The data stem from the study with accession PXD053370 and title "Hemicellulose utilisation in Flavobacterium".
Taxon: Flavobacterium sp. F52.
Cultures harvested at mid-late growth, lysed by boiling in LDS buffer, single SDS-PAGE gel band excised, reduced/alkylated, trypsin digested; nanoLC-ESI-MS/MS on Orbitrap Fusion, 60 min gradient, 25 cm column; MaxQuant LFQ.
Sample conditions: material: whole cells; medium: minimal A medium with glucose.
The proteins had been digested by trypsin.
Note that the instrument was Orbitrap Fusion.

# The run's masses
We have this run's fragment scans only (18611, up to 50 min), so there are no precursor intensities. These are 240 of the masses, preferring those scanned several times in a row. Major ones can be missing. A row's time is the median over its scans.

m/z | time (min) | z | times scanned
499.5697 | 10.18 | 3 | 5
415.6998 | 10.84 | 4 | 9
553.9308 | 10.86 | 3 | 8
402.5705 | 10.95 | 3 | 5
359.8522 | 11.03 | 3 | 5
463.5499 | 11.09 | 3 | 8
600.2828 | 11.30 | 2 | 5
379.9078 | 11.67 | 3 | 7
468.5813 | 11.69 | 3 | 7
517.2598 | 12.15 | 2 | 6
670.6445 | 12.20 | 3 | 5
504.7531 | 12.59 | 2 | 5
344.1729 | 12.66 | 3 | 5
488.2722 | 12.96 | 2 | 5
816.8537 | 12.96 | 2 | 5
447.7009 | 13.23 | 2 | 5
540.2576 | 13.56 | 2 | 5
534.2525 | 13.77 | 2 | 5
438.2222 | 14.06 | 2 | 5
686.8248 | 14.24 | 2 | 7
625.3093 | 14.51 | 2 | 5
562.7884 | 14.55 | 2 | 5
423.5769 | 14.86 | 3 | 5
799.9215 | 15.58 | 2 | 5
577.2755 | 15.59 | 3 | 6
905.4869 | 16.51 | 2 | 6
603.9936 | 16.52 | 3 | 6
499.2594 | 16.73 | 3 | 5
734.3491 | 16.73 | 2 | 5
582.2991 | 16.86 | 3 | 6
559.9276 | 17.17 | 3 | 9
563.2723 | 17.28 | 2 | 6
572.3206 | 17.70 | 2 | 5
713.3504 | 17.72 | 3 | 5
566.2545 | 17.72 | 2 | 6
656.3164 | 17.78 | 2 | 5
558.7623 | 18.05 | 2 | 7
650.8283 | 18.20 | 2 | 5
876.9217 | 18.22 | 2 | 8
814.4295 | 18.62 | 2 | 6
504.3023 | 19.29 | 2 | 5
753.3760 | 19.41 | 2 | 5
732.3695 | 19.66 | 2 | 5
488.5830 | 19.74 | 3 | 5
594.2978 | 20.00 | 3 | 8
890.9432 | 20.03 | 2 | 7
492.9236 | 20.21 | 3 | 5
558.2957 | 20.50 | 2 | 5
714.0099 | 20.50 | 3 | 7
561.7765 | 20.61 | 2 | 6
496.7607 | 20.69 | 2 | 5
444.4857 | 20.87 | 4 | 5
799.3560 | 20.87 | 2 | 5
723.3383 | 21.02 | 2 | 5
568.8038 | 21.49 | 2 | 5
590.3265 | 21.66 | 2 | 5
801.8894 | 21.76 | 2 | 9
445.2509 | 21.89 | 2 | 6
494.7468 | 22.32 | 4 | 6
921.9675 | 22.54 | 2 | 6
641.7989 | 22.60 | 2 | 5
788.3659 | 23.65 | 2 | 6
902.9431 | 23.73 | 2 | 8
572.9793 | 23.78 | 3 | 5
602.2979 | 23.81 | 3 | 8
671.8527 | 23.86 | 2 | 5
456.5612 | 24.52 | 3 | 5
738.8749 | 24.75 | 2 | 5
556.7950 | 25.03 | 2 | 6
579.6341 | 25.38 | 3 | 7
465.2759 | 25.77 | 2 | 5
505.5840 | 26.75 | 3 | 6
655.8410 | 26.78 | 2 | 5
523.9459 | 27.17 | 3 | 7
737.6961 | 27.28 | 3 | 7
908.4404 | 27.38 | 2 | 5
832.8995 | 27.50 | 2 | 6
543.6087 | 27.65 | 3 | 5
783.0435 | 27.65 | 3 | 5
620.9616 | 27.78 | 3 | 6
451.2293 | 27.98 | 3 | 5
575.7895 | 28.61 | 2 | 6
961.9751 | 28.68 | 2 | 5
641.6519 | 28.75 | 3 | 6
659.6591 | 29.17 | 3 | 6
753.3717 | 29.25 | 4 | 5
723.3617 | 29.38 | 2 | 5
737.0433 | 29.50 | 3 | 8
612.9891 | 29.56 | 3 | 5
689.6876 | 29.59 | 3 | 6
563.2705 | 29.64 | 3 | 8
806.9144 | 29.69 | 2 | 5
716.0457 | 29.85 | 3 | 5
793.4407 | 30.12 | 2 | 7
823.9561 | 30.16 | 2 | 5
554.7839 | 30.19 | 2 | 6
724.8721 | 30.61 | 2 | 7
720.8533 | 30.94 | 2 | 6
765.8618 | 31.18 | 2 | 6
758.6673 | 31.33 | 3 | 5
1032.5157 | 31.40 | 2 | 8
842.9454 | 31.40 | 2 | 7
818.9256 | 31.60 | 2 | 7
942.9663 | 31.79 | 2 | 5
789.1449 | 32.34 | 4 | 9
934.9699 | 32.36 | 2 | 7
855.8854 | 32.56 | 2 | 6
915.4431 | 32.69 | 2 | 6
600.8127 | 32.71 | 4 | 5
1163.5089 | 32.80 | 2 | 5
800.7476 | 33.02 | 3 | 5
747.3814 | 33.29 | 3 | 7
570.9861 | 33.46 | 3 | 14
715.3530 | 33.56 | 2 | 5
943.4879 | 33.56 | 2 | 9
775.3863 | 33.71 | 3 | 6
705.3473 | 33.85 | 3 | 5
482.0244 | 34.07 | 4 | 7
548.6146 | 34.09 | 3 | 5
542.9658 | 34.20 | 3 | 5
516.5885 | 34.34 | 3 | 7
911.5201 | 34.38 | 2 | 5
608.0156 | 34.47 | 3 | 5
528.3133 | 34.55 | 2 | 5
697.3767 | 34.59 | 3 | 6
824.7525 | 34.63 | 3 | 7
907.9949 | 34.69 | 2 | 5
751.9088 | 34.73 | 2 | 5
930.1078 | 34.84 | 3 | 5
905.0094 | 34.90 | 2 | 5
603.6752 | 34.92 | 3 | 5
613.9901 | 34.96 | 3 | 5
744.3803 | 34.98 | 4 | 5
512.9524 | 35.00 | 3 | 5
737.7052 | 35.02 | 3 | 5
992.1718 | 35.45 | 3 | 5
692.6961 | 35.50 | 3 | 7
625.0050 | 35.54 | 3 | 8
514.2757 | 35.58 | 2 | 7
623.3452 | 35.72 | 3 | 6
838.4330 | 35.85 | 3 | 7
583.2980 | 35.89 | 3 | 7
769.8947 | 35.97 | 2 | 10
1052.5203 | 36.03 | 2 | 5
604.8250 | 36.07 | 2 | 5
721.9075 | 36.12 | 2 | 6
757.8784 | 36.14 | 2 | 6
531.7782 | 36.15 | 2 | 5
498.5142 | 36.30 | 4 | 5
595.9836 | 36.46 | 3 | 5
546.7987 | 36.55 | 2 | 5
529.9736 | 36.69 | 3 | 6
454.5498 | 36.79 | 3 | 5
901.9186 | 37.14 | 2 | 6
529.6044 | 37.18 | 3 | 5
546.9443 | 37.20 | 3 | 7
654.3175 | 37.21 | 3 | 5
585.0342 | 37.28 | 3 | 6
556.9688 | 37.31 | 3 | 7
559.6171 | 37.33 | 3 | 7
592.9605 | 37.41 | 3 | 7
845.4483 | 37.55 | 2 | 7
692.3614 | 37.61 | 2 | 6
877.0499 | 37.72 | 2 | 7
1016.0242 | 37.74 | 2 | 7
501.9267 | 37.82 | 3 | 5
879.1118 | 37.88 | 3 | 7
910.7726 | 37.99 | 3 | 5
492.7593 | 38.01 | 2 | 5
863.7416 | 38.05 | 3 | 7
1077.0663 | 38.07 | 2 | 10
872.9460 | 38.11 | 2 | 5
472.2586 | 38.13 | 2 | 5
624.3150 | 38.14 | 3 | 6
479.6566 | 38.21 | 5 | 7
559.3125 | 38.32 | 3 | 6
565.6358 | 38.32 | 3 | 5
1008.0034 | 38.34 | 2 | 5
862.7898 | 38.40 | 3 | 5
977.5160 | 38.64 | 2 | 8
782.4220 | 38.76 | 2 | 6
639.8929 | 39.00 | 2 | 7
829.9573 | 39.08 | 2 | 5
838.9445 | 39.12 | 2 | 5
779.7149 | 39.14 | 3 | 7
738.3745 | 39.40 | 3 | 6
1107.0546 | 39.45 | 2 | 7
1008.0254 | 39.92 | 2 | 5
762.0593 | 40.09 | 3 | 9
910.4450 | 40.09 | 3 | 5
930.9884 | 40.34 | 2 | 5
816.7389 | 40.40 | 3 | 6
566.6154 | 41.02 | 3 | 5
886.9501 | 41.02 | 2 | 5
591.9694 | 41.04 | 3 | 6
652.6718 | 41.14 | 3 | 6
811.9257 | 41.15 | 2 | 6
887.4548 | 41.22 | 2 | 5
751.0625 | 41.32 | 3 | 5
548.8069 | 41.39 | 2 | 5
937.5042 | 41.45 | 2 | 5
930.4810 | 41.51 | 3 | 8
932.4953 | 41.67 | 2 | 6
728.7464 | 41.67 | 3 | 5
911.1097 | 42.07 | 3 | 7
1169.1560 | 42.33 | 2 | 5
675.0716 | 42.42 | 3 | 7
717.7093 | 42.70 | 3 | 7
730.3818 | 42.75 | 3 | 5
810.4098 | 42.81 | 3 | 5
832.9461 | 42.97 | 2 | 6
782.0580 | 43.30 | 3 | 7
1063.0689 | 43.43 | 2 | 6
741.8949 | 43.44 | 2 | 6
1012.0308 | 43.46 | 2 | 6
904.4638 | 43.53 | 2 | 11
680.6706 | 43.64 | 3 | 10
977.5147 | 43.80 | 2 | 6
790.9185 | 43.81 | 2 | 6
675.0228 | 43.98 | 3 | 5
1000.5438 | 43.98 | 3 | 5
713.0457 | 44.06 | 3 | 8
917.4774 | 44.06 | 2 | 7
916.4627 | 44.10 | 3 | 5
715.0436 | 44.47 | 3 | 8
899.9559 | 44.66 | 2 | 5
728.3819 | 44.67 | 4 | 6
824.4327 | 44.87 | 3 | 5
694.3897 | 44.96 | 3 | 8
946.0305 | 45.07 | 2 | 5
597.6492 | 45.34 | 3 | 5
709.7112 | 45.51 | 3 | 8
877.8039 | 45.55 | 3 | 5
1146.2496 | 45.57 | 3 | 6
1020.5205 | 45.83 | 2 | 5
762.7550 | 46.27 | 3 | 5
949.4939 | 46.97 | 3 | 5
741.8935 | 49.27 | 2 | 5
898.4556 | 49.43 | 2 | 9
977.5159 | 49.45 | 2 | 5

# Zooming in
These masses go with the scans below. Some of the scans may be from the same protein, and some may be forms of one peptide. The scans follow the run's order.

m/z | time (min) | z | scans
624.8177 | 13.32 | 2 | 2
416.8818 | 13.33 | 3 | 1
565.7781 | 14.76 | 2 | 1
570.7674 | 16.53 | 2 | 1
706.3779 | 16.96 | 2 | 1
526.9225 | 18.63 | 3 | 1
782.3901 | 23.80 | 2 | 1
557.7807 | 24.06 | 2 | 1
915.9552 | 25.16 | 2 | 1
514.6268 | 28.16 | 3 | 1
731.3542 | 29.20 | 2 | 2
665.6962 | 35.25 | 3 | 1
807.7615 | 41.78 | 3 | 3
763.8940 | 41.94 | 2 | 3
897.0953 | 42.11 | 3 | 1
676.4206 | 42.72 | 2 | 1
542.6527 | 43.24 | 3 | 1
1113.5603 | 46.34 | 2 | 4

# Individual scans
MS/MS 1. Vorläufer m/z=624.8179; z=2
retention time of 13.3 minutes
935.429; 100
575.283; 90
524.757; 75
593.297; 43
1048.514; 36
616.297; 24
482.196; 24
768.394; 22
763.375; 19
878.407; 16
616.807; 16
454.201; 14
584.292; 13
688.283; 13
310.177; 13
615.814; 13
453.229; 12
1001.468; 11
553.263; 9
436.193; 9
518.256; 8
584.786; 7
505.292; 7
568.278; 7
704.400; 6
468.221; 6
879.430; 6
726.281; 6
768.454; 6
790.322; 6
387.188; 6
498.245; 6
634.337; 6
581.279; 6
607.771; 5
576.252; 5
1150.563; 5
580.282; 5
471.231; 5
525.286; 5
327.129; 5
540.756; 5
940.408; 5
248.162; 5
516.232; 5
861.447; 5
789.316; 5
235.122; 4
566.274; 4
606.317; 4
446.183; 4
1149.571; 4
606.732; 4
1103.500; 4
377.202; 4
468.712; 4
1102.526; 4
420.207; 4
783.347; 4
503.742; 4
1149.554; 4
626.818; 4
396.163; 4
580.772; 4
Best hit: VTLGDEEKETK
Conf.: 99%
Next best: none found
From: Aminopeptidase N (NU08_1148, A0A444W3V1, Flavobacterium anhuiense)
Ion assignments: 935.429 -> y8 | 575.283 -> y10²⁺ | 524.757 -> y9²⁺ | 1048.514 -> y9 | 616.297 -> prec-NH3²⁺ | 763.375 -> y6 | 878.407 -> y7 | 615.814 -> prec-H2O²⁺ | 1001.468 -> b9 | 505.292 -> y4 | 468.221 -> y8²⁺ | 387.188 -> int EEK | 634.337 -> y5 | 248.162 -> y2 | 516.232 -> int EEKE | 566.274 -> y10-H2O²⁺ | 1149.571 -> y10 | 377.202 -> y3 | 1102.526 -> b10

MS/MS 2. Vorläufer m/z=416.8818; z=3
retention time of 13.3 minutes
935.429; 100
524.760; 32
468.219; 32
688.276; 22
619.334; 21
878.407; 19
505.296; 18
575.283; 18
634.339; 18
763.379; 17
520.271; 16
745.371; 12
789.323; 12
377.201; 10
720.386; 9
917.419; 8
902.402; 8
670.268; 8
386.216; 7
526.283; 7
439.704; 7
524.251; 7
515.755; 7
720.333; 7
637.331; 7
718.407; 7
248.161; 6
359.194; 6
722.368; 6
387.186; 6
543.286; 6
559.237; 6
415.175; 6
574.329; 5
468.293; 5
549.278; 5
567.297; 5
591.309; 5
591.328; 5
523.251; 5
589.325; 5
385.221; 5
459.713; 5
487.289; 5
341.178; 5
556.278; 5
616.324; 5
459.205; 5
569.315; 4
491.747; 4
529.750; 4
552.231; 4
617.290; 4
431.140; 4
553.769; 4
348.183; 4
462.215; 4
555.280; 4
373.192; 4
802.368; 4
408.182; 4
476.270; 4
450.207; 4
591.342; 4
The same neutral mass as scan 1, in a different charge state and at about the same time. The peaks in common include scan 1's y4, y5, y6, y7, y8, y8²⁺, y9²⁺ and y10²⁺.
Best hit: VTLGDEEKETK
Conf.: 99%
Next best: none found
From: Aminopeptidase N (NU08_1148, A0A444W3V1, Flavobacterium anhuiense)
Ion assignments: 935.429 -> y8 | 524.760 -> y9²⁺ | 468.219 -> y8²⁺ | 878.407 -> y7 | 505.296 -> y4 | 575.283 -> y10²⁺ | 634.339 -> y5 | 763.379 -> y6 | 745.371 -> y6-H2O | 377.201 -> y3 | 917.419 -> y8-H2O | 439.704 -> y7²⁺ | 515.755 -> y9-H2O²⁺ | 248.161 -> y2 | 359.194 -> y3-H2O | 387.186 -> int EEK | 487.289 -> y4-H2O | 616.324 -> y5-H2O | 431.140 -> int GDEE | 373.192 -> y6-H2O²⁺

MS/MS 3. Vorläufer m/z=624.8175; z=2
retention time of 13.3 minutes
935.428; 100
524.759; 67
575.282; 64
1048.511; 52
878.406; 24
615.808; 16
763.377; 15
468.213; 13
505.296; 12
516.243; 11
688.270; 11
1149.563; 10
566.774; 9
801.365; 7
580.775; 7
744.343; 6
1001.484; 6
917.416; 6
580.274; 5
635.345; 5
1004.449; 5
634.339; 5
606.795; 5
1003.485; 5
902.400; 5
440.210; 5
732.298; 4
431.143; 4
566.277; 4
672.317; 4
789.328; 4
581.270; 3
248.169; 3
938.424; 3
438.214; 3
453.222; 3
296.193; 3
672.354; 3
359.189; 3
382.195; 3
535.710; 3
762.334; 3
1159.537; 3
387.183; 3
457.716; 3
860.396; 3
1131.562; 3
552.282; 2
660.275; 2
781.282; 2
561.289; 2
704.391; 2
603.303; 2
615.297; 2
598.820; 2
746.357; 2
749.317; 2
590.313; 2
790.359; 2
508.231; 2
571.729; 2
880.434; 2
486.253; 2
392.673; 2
The same precursor as scan 1 and at about the same time. Shared peaks include that scan's y6, y7, y8, y8²⁺, y9, y9²⁺, y10 and y10²⁺.
Best hit: VTLGDEEKETK
Conf.: 99%
Next best: none found
From: Aminopeptidase N (NU08_1148, A0A444W3V1, Flavobacterium anhuiense)
Ion assignments: 935.428 -> y8 | 524.759 -> y9²⁺ | 575.282 -> y10²⁺ | 1048.511 -> y9 | 878.406 -> y7 | 615.808 -> prec-H2O²⁺ | 763.377 -> y6 | 468.213 -> y8²⁺ | 505.296 -> y4 | 516.243 -> y9-NH3²⁺ | 1149.563 -> y10 | 566.774 -> y10-NH3²⁺ | 744.343 -> b7 | 1001.484 -> b9 | 917.416 -> y8-H2O | 634.339 -> y5 | 566.277 -> y10-H2O²⁺ | 296.193 -> b3-H2O | 359.189 -> y3-H2O | 382.195 -> y6²⁺ | 387.183 -> int EEK | 860.396 -> y7-H2O | 615.297 -> b6 | 746.357 -> y6-NH3 | 486.253 -> b5

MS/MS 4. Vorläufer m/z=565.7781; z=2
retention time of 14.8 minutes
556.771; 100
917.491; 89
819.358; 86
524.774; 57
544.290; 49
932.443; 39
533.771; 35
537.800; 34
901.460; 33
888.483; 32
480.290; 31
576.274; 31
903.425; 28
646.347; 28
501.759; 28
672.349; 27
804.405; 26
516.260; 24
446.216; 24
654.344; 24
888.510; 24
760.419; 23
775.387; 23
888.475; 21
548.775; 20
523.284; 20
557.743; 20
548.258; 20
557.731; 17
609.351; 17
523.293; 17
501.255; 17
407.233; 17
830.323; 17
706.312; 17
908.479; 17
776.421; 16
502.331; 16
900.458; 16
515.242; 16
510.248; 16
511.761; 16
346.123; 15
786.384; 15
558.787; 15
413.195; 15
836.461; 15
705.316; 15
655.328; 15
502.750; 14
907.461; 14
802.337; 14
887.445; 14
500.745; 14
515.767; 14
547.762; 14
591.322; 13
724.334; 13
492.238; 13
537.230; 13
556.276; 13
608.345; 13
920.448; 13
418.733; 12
Best hit: ETDLQHM(ox)LK
Conf.: 99%
Next best: none found
From: Glycine dehydrogenase (decarboxylating) (gcvP, A0A444VWM7, Flavobacterium anhuiense)
Ion assignments: 556.771 -> prec-H2O²⁺ | 544.290 -> y4 | 480.290 -> y4-CH4SO | 672.349 -> y5 | 501.255 -> y8²⁺ | 407.233 -> y3 | 706.312 -> b6-H2O | 900.458 -> y7 | 346.123 -> b3 | 836.461 -> y7-CH4SO | 655.328 -> y5-NH3 | 920.448 -> b8-CH4SO

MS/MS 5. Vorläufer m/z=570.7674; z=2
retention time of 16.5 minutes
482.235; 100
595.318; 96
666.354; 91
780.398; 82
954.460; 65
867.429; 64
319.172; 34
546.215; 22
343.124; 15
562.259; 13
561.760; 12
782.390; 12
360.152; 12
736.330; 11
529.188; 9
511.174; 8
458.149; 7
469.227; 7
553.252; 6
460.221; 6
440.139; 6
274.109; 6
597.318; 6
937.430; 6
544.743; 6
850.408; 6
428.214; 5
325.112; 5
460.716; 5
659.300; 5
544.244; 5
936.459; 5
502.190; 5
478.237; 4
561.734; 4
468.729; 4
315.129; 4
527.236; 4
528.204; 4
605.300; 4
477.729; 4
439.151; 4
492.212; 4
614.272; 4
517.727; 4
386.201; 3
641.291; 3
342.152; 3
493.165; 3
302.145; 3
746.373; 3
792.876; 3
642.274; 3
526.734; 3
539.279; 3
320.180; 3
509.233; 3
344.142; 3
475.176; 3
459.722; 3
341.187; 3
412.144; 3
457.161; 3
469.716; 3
Best hit: DASSNALYGSR
Conf.: 99%
Next best: none found
From: TonB-dependent receptor plug (NU08_4358, A0A444VSK6, Flavobacterium anhuiense)
Ion assignments: 482.235 -> y4 | 595.318 -> y5 | 666.354 -> y6 | 780.398 -> y7 | 954.460 -> y9 | 867.429 -> y8 | 319.172 -> y3 | 546.215 -> b6 | 343.124 -> b4-H2O | 562.259 -> prec-H2O²⁺ isotope | 561.760 -> prec-H2O²⁺ | 360.152 -> int ASSN | 529.188 -> b6-NH3 | 458.149 -> b5-NH3 | 937.430 -> y9-NH3 | 850.408 -> y8-NH3 | 659.300 -> b7 | 936.459 -> y9-H2O | 468.729 -> y9-H2O²⁺ | 528.204 -> b6-H2O | 477.729 -> y9²⁺ | 386.201 -> int SNAL | 641.291 -> b7-H2O | 302.145 -> y3-NH3 | 642.274 -> b7-NH3 | 475.176 -> b5

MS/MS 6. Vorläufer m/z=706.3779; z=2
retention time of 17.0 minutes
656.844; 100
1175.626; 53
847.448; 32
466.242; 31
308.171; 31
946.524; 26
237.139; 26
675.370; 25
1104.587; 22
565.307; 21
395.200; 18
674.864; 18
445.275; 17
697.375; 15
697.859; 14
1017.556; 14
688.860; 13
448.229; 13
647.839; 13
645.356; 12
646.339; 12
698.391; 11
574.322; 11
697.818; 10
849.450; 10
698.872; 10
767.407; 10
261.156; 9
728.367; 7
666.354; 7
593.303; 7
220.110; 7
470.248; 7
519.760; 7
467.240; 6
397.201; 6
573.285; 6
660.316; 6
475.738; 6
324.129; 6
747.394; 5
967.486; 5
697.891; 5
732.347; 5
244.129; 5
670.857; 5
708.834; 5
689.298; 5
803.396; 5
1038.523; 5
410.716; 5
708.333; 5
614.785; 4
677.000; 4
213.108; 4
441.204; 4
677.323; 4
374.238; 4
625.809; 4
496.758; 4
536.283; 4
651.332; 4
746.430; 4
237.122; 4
Best hit: VHASAVTTAEALNK
Conf.: 99%
Next best: none found
From: Glycine dehydrogenase (decarboxylating) (gcvP, A0A444VWM7, Flavobacterium anhuiense)
Ion assignments: 656.844 -> y13²⁺ | 1175.626 -> y12 | 847.448 -> y8 | 466.242 -> b5 | 308.171 -> b3 | 946.524 -> y9 | 237.139 -> b2 | 1104.587 -> y11 | 565.307 -> b6 | 395.200 -> b4 | 445.275 -> y4 | 697.375 -> prec-H2O²⁺ | 697.859 -> prec-NH3²⁺ | 1017.556 -> y10 | 448.229 -> b5-H2O | 647.839 -> y13-H2O²⁺ | 645.356 -> y6 | 574.322 -> y5 | 767.407 -> b8 | 261.156 -> y2 | 666.354 -> b7 | 519.760 -> b11²⁺ | 967.486 -> b10 | 244.129 -> y2-NH3 | 1038.523 -> b11 | 410.716 -> b9-H2O²⁺ | 374.238 -> y3

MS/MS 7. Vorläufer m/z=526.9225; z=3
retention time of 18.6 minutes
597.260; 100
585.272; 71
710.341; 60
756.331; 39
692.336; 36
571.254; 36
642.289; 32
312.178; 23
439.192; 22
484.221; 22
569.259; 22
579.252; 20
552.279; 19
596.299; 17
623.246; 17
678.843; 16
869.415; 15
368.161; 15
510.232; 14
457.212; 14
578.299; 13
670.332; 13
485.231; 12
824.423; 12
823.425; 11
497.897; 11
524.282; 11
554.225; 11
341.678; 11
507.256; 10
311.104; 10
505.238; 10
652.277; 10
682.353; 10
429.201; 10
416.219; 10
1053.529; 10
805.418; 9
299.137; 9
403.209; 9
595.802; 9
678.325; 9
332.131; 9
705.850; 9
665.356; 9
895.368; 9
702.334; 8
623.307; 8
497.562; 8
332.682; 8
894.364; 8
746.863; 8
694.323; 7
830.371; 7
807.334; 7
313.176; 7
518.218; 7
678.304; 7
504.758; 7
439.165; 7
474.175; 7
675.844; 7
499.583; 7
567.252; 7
Best hit: SATEHAILNANYM(ox)K
Conf.: 80%
Next best: ASTEHAILNANYM(ox)K (5%)
More than one peptide fits the precursor and some of the fragments.
From: Glycine dehydrogenase (decarboxylating) (gcvP, A0A444VWM7, Flavobacterium anhuiense), if the peptide is right
Ion assignments under the best match: 597.260 -> b6 | 710.341 -> b7 | 756.331 -> y6 | 692.336 -> b7-H2O | 571.254 -> y4 | 642.289 -> y5 | 439.192 -> int ATEH | 579.252 -> b6-H2O | 869.415 -> y7 | 457.212 -> y3 | 824.423 -> b8 isotope | 823.425 -> b8 | 554.225 -> y4-NH3 | 507.256 -> y4-CH4SO | 311.104 -> int YM(ox) | 682.353 -> a7 | 1053.529 -> y9 | 805.418 -> b8-H2O | 299.137 -> b6²⁺ | 403.209 -> b8-H2O²⁺ | 595.802 -> y10²⁺ | 702.334 -> y12-NH3²⁺ | 504.758 -> b10²⁺

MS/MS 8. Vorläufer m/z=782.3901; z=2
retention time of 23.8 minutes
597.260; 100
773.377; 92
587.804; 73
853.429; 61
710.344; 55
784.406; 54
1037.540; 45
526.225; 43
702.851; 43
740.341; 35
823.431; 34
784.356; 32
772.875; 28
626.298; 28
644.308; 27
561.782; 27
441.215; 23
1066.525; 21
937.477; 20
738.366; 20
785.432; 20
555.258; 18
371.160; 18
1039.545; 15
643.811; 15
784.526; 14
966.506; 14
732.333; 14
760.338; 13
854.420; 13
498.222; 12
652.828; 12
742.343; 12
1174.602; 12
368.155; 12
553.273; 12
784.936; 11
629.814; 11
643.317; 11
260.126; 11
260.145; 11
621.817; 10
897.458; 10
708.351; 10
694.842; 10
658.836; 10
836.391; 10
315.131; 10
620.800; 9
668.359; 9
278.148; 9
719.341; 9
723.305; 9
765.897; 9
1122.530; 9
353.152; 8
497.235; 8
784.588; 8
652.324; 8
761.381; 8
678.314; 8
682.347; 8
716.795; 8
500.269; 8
Best hit: SATEHAILNANYMK via the M+1 peak
Conf.: 90%
Next best: none found
From: Glycine dehydrogenase (decarboxylating) (gcvP, A0A444VWM7, Flavobacterium anhuiense)
Ion assignments: 597.260 -> b6 | 773.377 -> prec-NH3²⁺ | 587.804 -> y10²⁺ | 853.429 -> y7 | 710.344 -> b7 | 1037.540 -> y9 | 526.225 -> b5 | 702.851 -> y12²⁺ | 740.341 -> y6 | 823.431 -> b8 | 772.875 -> prec-H2O²⁺ | 626.298 -> y5 | 644.308 -> y11-NH3²⁺ isotope | 561.782 -> b11²⁺ | 441.215 -> y3 | 937.477 -> b9 | 738.366 -> y13²⁺ | 555.258 -> y4 | 371.160 -> b4-H2O | 643.811 -> y11-NH3²⁺ | 966.506 -> y8 | 652.828 -> y11²⁺ isotope | 1174.602 -> y10 | 368.155 -> int TEH | 553.273 -> b11-NH3²⁺ | 643.317 -> b12²⁺ | 260.126 -> b3 | 260.145 -> y2-H2O | 836.391 -> y7-NH3 | 278.148 -> y2 | 723.305 -> y6-NH3 | 652.324 -> y11²⁺ | 682.347 -> a7

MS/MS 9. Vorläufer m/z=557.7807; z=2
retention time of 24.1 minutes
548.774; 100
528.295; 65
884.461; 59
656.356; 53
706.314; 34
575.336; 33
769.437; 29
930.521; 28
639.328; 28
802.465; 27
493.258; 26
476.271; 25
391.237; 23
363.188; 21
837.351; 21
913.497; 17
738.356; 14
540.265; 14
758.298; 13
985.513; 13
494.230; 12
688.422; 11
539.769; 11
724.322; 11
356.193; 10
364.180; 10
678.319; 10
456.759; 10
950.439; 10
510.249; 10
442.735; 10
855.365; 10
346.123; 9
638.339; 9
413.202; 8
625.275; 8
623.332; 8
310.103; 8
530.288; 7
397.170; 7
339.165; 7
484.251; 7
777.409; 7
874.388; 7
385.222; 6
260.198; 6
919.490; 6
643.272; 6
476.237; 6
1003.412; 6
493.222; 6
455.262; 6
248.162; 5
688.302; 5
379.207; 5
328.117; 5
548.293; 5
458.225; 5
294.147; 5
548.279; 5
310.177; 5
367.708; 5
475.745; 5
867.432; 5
Relative to scan 4, this peptide measures about 15.99 Da lighter. Shared peaks include that scan's b3. Moved by the same mass, divided by the ion's charge: that scan's y3 to 391.237, y4 to 528.295, y5 to 656.356, y7 to 884.461, y8²⁺ to 493.258.
Best hit: ETDLQHMLK
Conf.: 99%
Next best: none found
From: Glycine dehydrogenase (decarboxylating) (gcvP, A0A444VWM7, Flavobacterium anhuiense)
Ion assignments: 548.774 -> prec-H2O²⁺ | 528.295 -> y4 | 884.461 -> y7 | 656.356 -> y5 | 706.314 -> b6-H2O | 769.437 -> y6 | 639.328 -> y5-NH3 | 493.258 -> y8²⁺ | 391.237 -> y3 | 837.351 -> b7-H2O | 985.513 -> y8 | 724.322 -> b6 | 950.439 -> b8-H2O | 510.249 -> int LQHM | 442.735 -> y7²⁺ | 855.365 -> b7 | 346.123 -> b3 | 484.251 -> y8-H2O²⁺ | 385.222 -> y6²⁺ | 260.198 -> y2 | 379.207 -> int LQH | 328.117 -> b3-H2O | 458.225 -> int TDLQ | 867.432 -> y7-NH3

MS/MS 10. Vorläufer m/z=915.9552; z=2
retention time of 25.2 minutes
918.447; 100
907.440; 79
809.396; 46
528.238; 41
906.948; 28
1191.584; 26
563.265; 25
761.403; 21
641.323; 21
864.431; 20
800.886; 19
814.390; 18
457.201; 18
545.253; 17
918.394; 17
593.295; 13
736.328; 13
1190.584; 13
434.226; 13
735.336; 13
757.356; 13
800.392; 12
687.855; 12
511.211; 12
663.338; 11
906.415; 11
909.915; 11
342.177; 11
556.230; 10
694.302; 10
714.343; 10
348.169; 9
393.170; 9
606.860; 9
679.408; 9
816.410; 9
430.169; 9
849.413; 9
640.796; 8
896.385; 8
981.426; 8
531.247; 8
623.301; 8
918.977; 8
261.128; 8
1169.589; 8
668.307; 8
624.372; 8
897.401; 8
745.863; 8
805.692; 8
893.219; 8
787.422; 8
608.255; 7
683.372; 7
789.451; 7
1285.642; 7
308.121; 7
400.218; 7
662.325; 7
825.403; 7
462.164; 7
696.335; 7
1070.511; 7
Best hit: NVQDAIDEGKVVEETGK
Conf.: 99%
Next best: none found
From: Sulfate adenylyltransferase subunit 2 (cysD, A0A1G5AV49, Flavobacterium anhuiense)
Ion assignments: 907.440 -> prec-NH3²⁺ | 809.396 -> y15²⁺ | 528.238 -> b5 | 906.948 -> prec-H2O²⁺ | 563.265 -> y5 | 761.403 -> y7 | 641.323 -> b6 | 800.886 -> y15-NH3²⁺ | 814.390 -> b15²⁺ | 457.201 -> b4 | 545.253 -> y5-H2O | 1190.584 -> y11 | 434.226 -> y4 | 800.392 -> y15-H2O²⁺ | 687.855 -> y13²⁺ | 511.211 -> b5-NH3 | 342.177 -> b3 | 1169.589 -> b11 | 1285.642 -> y12-H2O | 662.325 -> y6 | 1070.511 -> b10

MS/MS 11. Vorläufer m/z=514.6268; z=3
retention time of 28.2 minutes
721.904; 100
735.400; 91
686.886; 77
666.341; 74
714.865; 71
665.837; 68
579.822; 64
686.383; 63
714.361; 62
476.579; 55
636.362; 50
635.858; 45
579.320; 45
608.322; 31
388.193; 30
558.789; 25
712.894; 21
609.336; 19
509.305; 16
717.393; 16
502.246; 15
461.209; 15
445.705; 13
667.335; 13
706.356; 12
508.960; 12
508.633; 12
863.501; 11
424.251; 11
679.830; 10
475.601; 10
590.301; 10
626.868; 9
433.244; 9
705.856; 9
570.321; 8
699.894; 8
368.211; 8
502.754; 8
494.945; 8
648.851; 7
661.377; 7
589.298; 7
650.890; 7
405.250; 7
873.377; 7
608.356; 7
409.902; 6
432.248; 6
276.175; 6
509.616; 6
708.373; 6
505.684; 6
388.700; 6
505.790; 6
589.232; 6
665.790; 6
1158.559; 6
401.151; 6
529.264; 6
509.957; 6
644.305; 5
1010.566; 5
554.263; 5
Best hit: VATLFFKPEAYKK
Conf.: 99%
Next best: none found
Ion assignments: 721.904 -> y12²⁺ | 735.400 -> y6 | 686.886 -> y11²⁺ isotope | 686.383 -> y11²⁺ | 636.362 -> y10²⁺ isotope | 635.858 -> y10²⁺ | 579.320 -> y9²⁺ | 712.894 -> y12-H2O²⁺ | 509.305 -> y4 | 717.393 -> y6-H2O | 508.960 -> prec-NH3³⁺ | 508.633 -> prec-H2O³⁺ | 863.501 -> y7 | 626.868 -> y10-H2O²⁺ | 433.244 -> int ATLF | 570.321 -> y9-H2O²⁺ | 368.211 -> y6²⁺ | 661.377 -> b6-H2O | 589.298 -> int PEAYK | 432.248 -> y7²⁺ | 505.790 -> y8²⁺ | 1010.566 -> y8

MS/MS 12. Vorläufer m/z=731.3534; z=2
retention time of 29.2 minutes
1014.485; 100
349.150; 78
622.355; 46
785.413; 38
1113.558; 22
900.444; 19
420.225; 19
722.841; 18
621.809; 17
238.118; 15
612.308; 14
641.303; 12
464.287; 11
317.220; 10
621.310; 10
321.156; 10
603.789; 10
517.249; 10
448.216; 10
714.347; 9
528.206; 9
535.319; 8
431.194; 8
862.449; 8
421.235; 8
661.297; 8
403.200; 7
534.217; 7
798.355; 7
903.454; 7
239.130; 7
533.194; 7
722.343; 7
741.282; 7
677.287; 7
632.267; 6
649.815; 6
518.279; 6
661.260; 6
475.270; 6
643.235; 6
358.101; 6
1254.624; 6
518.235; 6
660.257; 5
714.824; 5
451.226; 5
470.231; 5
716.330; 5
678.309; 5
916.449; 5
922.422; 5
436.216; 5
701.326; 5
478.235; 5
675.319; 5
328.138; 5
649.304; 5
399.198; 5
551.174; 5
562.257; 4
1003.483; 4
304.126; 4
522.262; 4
Best hit: YGQVNDYSAFVAK
Conf.: 99%
Next best: none found
From: Glycine dehydrogenase (decarboxylating) (gcvP, A0A444VWM7, Flavobacterium anhuiense)
Ion assignments: 1014.485 -> y9 | 349.150 -> b3 | 622.355 -> y6 | 785.413 -> y7 | 1113.558 -> y10 | 900.444 -> y8 | 420.225 -> a4 | 722.841 -> prec-NH3²⁺ | 612.308 -> y11-H2O²⁺ | 641.303 -> y12-NH3²⁺ | 464.287 -> y4 | 317.220 -> y3 | 621.310 -> y11²⁺ | 321.156 -> a3 | 448.216 -> b4 | 535.319 -> y5 | 431.194 -> b4-NH3 | 722.343 -> prec-H2O²⁺ | 677.287 -> b6 | 649.815 -> y12²⁺ | 660.257 -> b6-NH3 | 399.198 -> int GQVN | 562.257 -> b5

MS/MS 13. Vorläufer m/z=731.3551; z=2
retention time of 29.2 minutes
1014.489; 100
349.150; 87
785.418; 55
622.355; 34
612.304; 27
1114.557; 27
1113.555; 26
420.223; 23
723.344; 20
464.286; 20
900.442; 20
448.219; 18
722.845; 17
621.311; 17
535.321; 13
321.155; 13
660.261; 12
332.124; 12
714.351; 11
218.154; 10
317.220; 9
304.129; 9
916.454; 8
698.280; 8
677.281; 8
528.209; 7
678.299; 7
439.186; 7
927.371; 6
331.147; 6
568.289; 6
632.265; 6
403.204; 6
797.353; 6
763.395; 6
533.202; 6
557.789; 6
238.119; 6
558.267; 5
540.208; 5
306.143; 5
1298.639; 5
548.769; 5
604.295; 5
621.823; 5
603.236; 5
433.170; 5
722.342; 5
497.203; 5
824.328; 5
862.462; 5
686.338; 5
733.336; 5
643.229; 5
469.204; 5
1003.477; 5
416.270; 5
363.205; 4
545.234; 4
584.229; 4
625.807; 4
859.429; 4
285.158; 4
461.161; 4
Same precursor as scan 12 and at about the same time. Recurring here: that scan's y4, y5, y6, y7, y8, y9, y10 and y11²⁺.
Best hit: YGQVNDYSAFVAK
Conf.: 99%
Next best: none found
From: Glycine dehydrogenase (decarboxylating) (gcvP, A0A444VWM7, Flavobacterium anhuiense)
Ion assignments: 1014.489 -> y9 | 349.150 -> b3 | 785.418 -> y7 | 622.355 -> y6 | 612.304 -> y11-H2O²⁺ | 1114.557 -> y10 isotope | 1113.555 -> y10 | 420.223 -> a4 | 723.344 -> prec-NH3²⁺ isotope | 464.286 -> y4 | 900.442 -> y8 | 448.219 -> b4 | 722.845 -> prec-NH3²⁺ | 621.311 -> y11²⁺ | 535.321 -> y5 | 321.155 -> a3 | 660.261 -> b6-NH3 | 332.124 -> b3-NH3 | 218.154 -> y2 | 317.220 -> y3 | 677.281 -> b6 | 927.371 -> b8 | 306.143 -> int SAF | 1298.639 -> y12 | 548.769 -> y10-NH3²⁺ | 722.342 -> prec-H2O²⁺ | 469.204 -> int YSAF | 545.234 -> b5-NH3

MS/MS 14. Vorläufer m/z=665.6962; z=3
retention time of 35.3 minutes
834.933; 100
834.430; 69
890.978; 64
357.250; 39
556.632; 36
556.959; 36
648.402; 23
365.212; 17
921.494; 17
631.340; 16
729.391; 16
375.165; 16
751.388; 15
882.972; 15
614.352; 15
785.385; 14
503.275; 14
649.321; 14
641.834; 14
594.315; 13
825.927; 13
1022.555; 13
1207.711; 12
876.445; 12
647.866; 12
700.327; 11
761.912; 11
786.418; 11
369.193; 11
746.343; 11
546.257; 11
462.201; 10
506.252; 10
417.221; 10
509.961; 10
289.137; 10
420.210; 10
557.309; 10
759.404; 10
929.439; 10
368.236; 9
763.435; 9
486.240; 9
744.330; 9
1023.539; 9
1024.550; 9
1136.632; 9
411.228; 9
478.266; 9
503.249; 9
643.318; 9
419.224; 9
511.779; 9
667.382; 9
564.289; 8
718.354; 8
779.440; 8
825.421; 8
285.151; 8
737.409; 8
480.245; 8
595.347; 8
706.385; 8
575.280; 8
Best hit: TILPNYSAIATSDKYPIK
Conf.: 90%
Next best: none found
From: Adenosyl-chloride synthase (salL, A0AAC9GJJ1, Flavobacterium anhuiense)
Ion assignments: 834.933 -> y15²⁺ isotope | 834.430 -> y15²⁺ | 890.978 -> y16²⁺ | 357.250 -> y3 | 648.402 -> y5 | 729.391 -> b14-H2O²⁺ | 375.165 -> int PNY | 825.927 -> y15-NH3²⁺ | 1022.555 -> y9 | 462.201 -> int PNYS | 417.221 -> y7-NH3²⁺ | 763.435 -> y6 | 511.779 -> y9²⁺

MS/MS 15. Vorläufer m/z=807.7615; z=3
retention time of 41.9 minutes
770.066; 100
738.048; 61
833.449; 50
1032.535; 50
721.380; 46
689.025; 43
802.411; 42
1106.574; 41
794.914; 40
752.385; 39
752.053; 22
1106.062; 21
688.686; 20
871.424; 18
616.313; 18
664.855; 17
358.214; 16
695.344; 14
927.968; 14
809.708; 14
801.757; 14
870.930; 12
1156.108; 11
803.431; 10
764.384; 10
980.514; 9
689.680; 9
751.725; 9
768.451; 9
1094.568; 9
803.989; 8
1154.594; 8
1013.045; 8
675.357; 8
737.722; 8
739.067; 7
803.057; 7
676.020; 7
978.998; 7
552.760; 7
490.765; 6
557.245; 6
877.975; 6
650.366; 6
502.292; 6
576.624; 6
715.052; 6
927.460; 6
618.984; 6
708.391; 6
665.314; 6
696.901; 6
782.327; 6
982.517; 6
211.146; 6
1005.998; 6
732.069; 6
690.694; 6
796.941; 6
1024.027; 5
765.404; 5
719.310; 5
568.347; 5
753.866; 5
Best hit: IPFPLLHVDTGHNFPETIAFR
Conf.: 99%
Next best: none found
From: Sulfate adenylyltransferase subunit 2 (cysD, A0A1G5AV49, Flavobacterium anhuiense)
Ion assignments: 770.066 -> y20³⁺ | 833.449 -> y7 | 1032.535 -> y18²⁺ | 721.380 -> b13²⁺ | 802.411 -> y14²⁺ | 794.914 -> b14²⁺ | 1106.062 -> y19²⁺ | 871.424 -> y15²⁺ isotope | 616.313 -> y10²⁺ | 358.214 -> b3 | 695.344 -> y12²⁺ | 801.757 -> prec-H2O³⁺ | 870.930 -> y15²⁺ | 980.514 -> y8 | 1094.568 -> y9 | 1154.594 -> y20²⁺ | 490.765 -> y8²⁺ | 927.460 -> y16²⁺ | 211.146 -> b2 | 1024.027 -> y18-NH3²⁺ | 568.347 -> b5

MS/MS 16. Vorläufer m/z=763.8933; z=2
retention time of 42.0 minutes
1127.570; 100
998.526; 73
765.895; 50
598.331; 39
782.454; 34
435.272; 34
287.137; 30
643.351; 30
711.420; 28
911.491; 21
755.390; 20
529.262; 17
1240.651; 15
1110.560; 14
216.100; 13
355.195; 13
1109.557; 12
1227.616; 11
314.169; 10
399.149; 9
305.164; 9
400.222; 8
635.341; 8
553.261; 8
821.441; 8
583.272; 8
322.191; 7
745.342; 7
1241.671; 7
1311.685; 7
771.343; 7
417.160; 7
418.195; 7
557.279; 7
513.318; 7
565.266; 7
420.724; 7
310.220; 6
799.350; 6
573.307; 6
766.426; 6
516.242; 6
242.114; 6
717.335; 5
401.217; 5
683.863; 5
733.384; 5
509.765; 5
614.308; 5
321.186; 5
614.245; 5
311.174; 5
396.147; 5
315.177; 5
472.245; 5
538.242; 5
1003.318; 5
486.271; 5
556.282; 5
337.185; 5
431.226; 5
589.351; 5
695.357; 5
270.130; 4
Best hit: TNALESEAIYIFR
Conf.: 99%
Next best: none found
From: Sulfate adenylyltransferase subunit 2 (cysD, A0A1G5AV49, Flavobacterium anhuiense)
Ion assignments: 1127.570 -> y9 | 998.526 -> y8 | 598.331 -> y4 | 782.454 -> y6 | 435.272 -> y3 | 287.137 -> b3 | 711.420 -> y5 | 911.491 -> y7 | 755.390 -> prec-NH3²⁺ | 529.262 -> b5 | 1240.651 -> y10 | 1110.560 -> y9-NH3 | 216.100 -> b2 | 1109.557 -> y9-H2O | 314.169 -> int ALE | 305.164 -> y2-NH3 | 400.222 -> b4 | 322.191 -> y2 | 745.342 -> b7 | 1311.685 -> y11 | 417.160 -> int ESEA | 799.350 -> b8-NH3

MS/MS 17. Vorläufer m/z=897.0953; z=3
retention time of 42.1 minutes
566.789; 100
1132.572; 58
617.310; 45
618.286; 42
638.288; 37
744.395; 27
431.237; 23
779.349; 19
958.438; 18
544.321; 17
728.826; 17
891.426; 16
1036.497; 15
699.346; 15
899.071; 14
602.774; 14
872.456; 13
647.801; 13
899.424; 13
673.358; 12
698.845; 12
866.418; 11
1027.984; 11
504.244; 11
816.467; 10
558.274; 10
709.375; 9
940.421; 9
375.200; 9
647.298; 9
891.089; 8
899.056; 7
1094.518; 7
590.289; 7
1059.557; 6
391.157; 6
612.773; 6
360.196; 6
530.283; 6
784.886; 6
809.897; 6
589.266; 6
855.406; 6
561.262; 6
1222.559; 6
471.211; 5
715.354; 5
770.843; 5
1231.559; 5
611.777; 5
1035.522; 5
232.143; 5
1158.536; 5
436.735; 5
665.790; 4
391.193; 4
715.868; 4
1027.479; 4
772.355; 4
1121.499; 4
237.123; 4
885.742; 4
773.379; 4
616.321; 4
Best hit: NIFENPGWYTAYTPYQAEIAQGR
Conf.: 99%
Next best: none found
From: Glycine dehydrogenase (decarboxylating) (gcvP, A0A444VWM7, Flavobacterium anhuiense)
Ion assignments: 566.789 -> y10²⁺ | 1132.572 -> y10 | 617.310 -> y11²⁺ | 618.286 -> b5 | 744.395 -> y7 | 431.237 -> y4 | 958.438 -> b8 | 544.321 -> y5 | 891.426 -> prec-NH3³⁺ | 1036.497 -> y18²⁺ | 699.346 -> y12²⁺ isotope | 872.456 -> y8 | 673.358 -> y6 | 698.845 -> y12²⁺ | 866.418 -> y15²⁺ | 1027.984 -> y18-NH3²⁺ | 504.244 -> b4 | 558.274 -> y10-NH3²⁺ | 940.421 -> b8-H2O | 375.200 -> b3 | 891.089 -> prec-H2O³⁺ | 590.289 -> a5 | 391.157 -> int FEN | 360.196 -> y3 | 784.886 -> y14²⁺ | 1222.559 -> b10 | 715.354 -> b6 | 1231.559 -> y21²⁺ | 1035.522 -> y9 | 232.143 -> y2 | 436.735 -> y8²⁺ | 1027.479 -> y18-H2O²⁺ | 772.355 -> b7 | 1121.499 -> b9

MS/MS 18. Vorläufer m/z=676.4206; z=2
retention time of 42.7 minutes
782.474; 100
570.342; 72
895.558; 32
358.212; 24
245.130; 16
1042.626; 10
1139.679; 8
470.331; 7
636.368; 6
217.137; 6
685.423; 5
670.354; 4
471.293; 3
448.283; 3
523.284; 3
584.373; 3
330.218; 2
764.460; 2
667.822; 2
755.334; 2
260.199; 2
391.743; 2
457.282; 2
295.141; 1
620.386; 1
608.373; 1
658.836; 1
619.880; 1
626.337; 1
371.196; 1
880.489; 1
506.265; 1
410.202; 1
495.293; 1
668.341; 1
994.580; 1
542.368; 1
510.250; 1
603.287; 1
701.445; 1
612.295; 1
Best hit: LVPFLPTNPILK
Conf.: 99%
Next best: none found
From: Glycine dehydrogenase (decarboxylating) (gcvP, A0A444VWM7, Flavobacterium anhuiense)
Ion assignments: 782.474 -> y7 | 570.342 -> y10²⁺ | 895.558 -> y8 | 358.212 -> int PFL | 245.130 -> int PF | 1042.626 -> y9 | 1139.679 -> y10 | 470.331 -> y4 | 636.368 -> int PTNPIL | 685.423 -> y6 | 670.354 -> int PFLPTN | 448.283 -> y8²⁺ | 523.284 -> int PTNPI | 584.373 -> y5 | 764.460 -> y7-H2O | 260.199 -> y2 | 391.743 -> y7²⁺ | 457.282 -> b4 | 620.386 -> y11²⁺ isotope | 619.880 -> y11²⁺ | 410.202 -> int PTNP

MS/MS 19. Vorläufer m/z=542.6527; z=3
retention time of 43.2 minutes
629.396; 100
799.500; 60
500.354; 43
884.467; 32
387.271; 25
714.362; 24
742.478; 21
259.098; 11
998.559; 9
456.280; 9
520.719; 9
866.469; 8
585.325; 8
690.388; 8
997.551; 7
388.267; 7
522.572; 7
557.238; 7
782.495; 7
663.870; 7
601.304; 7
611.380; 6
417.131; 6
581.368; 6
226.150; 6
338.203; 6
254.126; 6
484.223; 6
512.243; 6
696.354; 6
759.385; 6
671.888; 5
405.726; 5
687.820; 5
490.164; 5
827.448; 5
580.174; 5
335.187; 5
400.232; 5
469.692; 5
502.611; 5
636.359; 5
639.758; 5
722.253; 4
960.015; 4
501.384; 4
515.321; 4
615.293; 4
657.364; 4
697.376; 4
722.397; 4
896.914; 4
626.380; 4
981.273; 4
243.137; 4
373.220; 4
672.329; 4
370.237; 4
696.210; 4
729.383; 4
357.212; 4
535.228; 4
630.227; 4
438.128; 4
Best hit: DKLVEELGLELIVR
Conf.: 99%
Next best: none found
From: Sulfate adenylyltransferase subunit 2 (cysD, A0A1G5AV49, Flavobacterium anhuiense)
Ion assignments: 629.396 -> y5 | 799.500 -> y7 | 500.354 -> y4 | 884.467 -> b8 | 387.271 -> y3 | 714.362 -> b6 | 742.478 -> y6 | 998.559 -> b9 isotope | 456.280 -> b4 | 585.325 -> b5 | 997.551 -> b9 | 611.380 -> y5-H2O | 696.354 -> b6-H2O | 827.448 -> b7 | 357.212 -> b3

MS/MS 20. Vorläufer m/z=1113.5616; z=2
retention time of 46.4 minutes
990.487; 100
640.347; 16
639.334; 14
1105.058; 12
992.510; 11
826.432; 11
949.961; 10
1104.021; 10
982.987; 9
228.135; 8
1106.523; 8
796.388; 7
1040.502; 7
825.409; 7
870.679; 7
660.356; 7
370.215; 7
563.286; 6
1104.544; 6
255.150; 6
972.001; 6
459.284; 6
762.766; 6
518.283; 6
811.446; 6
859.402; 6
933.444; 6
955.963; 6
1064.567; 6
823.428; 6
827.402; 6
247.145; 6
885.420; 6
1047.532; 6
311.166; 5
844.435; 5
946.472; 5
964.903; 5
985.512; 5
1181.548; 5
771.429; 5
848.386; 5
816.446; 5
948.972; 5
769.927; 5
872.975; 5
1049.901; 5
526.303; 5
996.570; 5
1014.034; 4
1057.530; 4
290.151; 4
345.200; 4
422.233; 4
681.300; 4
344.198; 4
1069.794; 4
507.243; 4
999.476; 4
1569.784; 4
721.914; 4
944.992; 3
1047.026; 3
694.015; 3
Best hit: VFPISNWTELDVWSYIEK
Conf.: 90%
Next best: none found
From: Sulfate adenylyltransferase subunit 2 (cysD, A0A1G5AV49, Flavobacterium anhuiense)
Ion assignments: 990.487 -> y16²⁺ | 640.347 -> b6-H2O | 639.334 -> y5 | 1105.058 -> prec-NH3²⁺ | 826.432 -> b7-H2O | 825.409 -> y6 | 1104.544 -> prec-H2O²⁺ | 933.444 -> y15-NH3²⁺ | 827.402 -> b7-NH3 | 247.145 -> b2 | 885.420 -> y14²⁺ | 844.435 -> b7 | 526.303 -> b5-H2O | 344.198 -> b3 | 1569.784 -> b13-H2O

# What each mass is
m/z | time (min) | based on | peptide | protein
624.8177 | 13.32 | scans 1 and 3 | VTLGDEEKETK | Aminopeptidase N (A0A444W3V1)
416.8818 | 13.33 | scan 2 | VTLGDEEKETK | Aminopeptidase N (A0A444W3V1)
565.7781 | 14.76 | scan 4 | ETDLQHM(ox)LK | gcvP
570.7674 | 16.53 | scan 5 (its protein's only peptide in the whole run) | DASSNALYGSR | TonB-dependent receptor plug (A0A444VSK6) (rests on one peptide)
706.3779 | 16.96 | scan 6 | VHASAVTTAEALNK | gcvP
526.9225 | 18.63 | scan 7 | SATEHAILNANYM(ox)K (uncertain) | gcvP, if the peptide is right
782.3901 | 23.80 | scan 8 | SATEHAILNANYMK via the M+1 peak | gcvP
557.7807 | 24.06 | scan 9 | ETDLQHMLK | gcvP
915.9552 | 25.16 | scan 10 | NVQDAIDEGKVVEETGK | cysD
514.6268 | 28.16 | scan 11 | VATLFFKPEAYKK | -
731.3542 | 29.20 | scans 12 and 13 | YGQVNDYSAFVAK | gcvP
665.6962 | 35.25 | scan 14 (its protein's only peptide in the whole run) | TILPNYSAIATSDKYPIK | salL (rests on one peptide)
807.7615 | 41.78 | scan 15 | IPFPLLHVDTGHNFPETIAFR | cysD
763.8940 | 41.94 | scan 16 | TNALESEAIYIFR | cysD
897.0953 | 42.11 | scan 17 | NIFENPGWYTAYTPYQAEIAQGR | gcvP
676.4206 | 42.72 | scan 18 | LVPFLPTNPILK | gcvP
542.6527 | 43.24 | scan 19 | DKLVEELGLELIVR | cysD
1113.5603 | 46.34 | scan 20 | VFPISNWTELDVWSYIEK | cysD

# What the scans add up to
- Scans 4, 6, 8, 9, 12, 13, 17 and 18: 6 peptides of Glycine dehydrogenase (decarboxylating) (gcvP, A0A444VWM7, Flavobacterium anhuiense). These scans cover residues 15-23, 93-115, 219-231, 360-373, 722-733 and 771-784 of its 949 residues. Scan 7 may belong here too.
- Scans 10, 15, 16, 19 and 20: 5 peptides of Sulfate adenylyltransferase subunit 2 (cysD, A0A1G5AV49, Flavobacterium anhuiense). These scans cover residues 7-19, 54-105 and 181-198 of its 299 residues.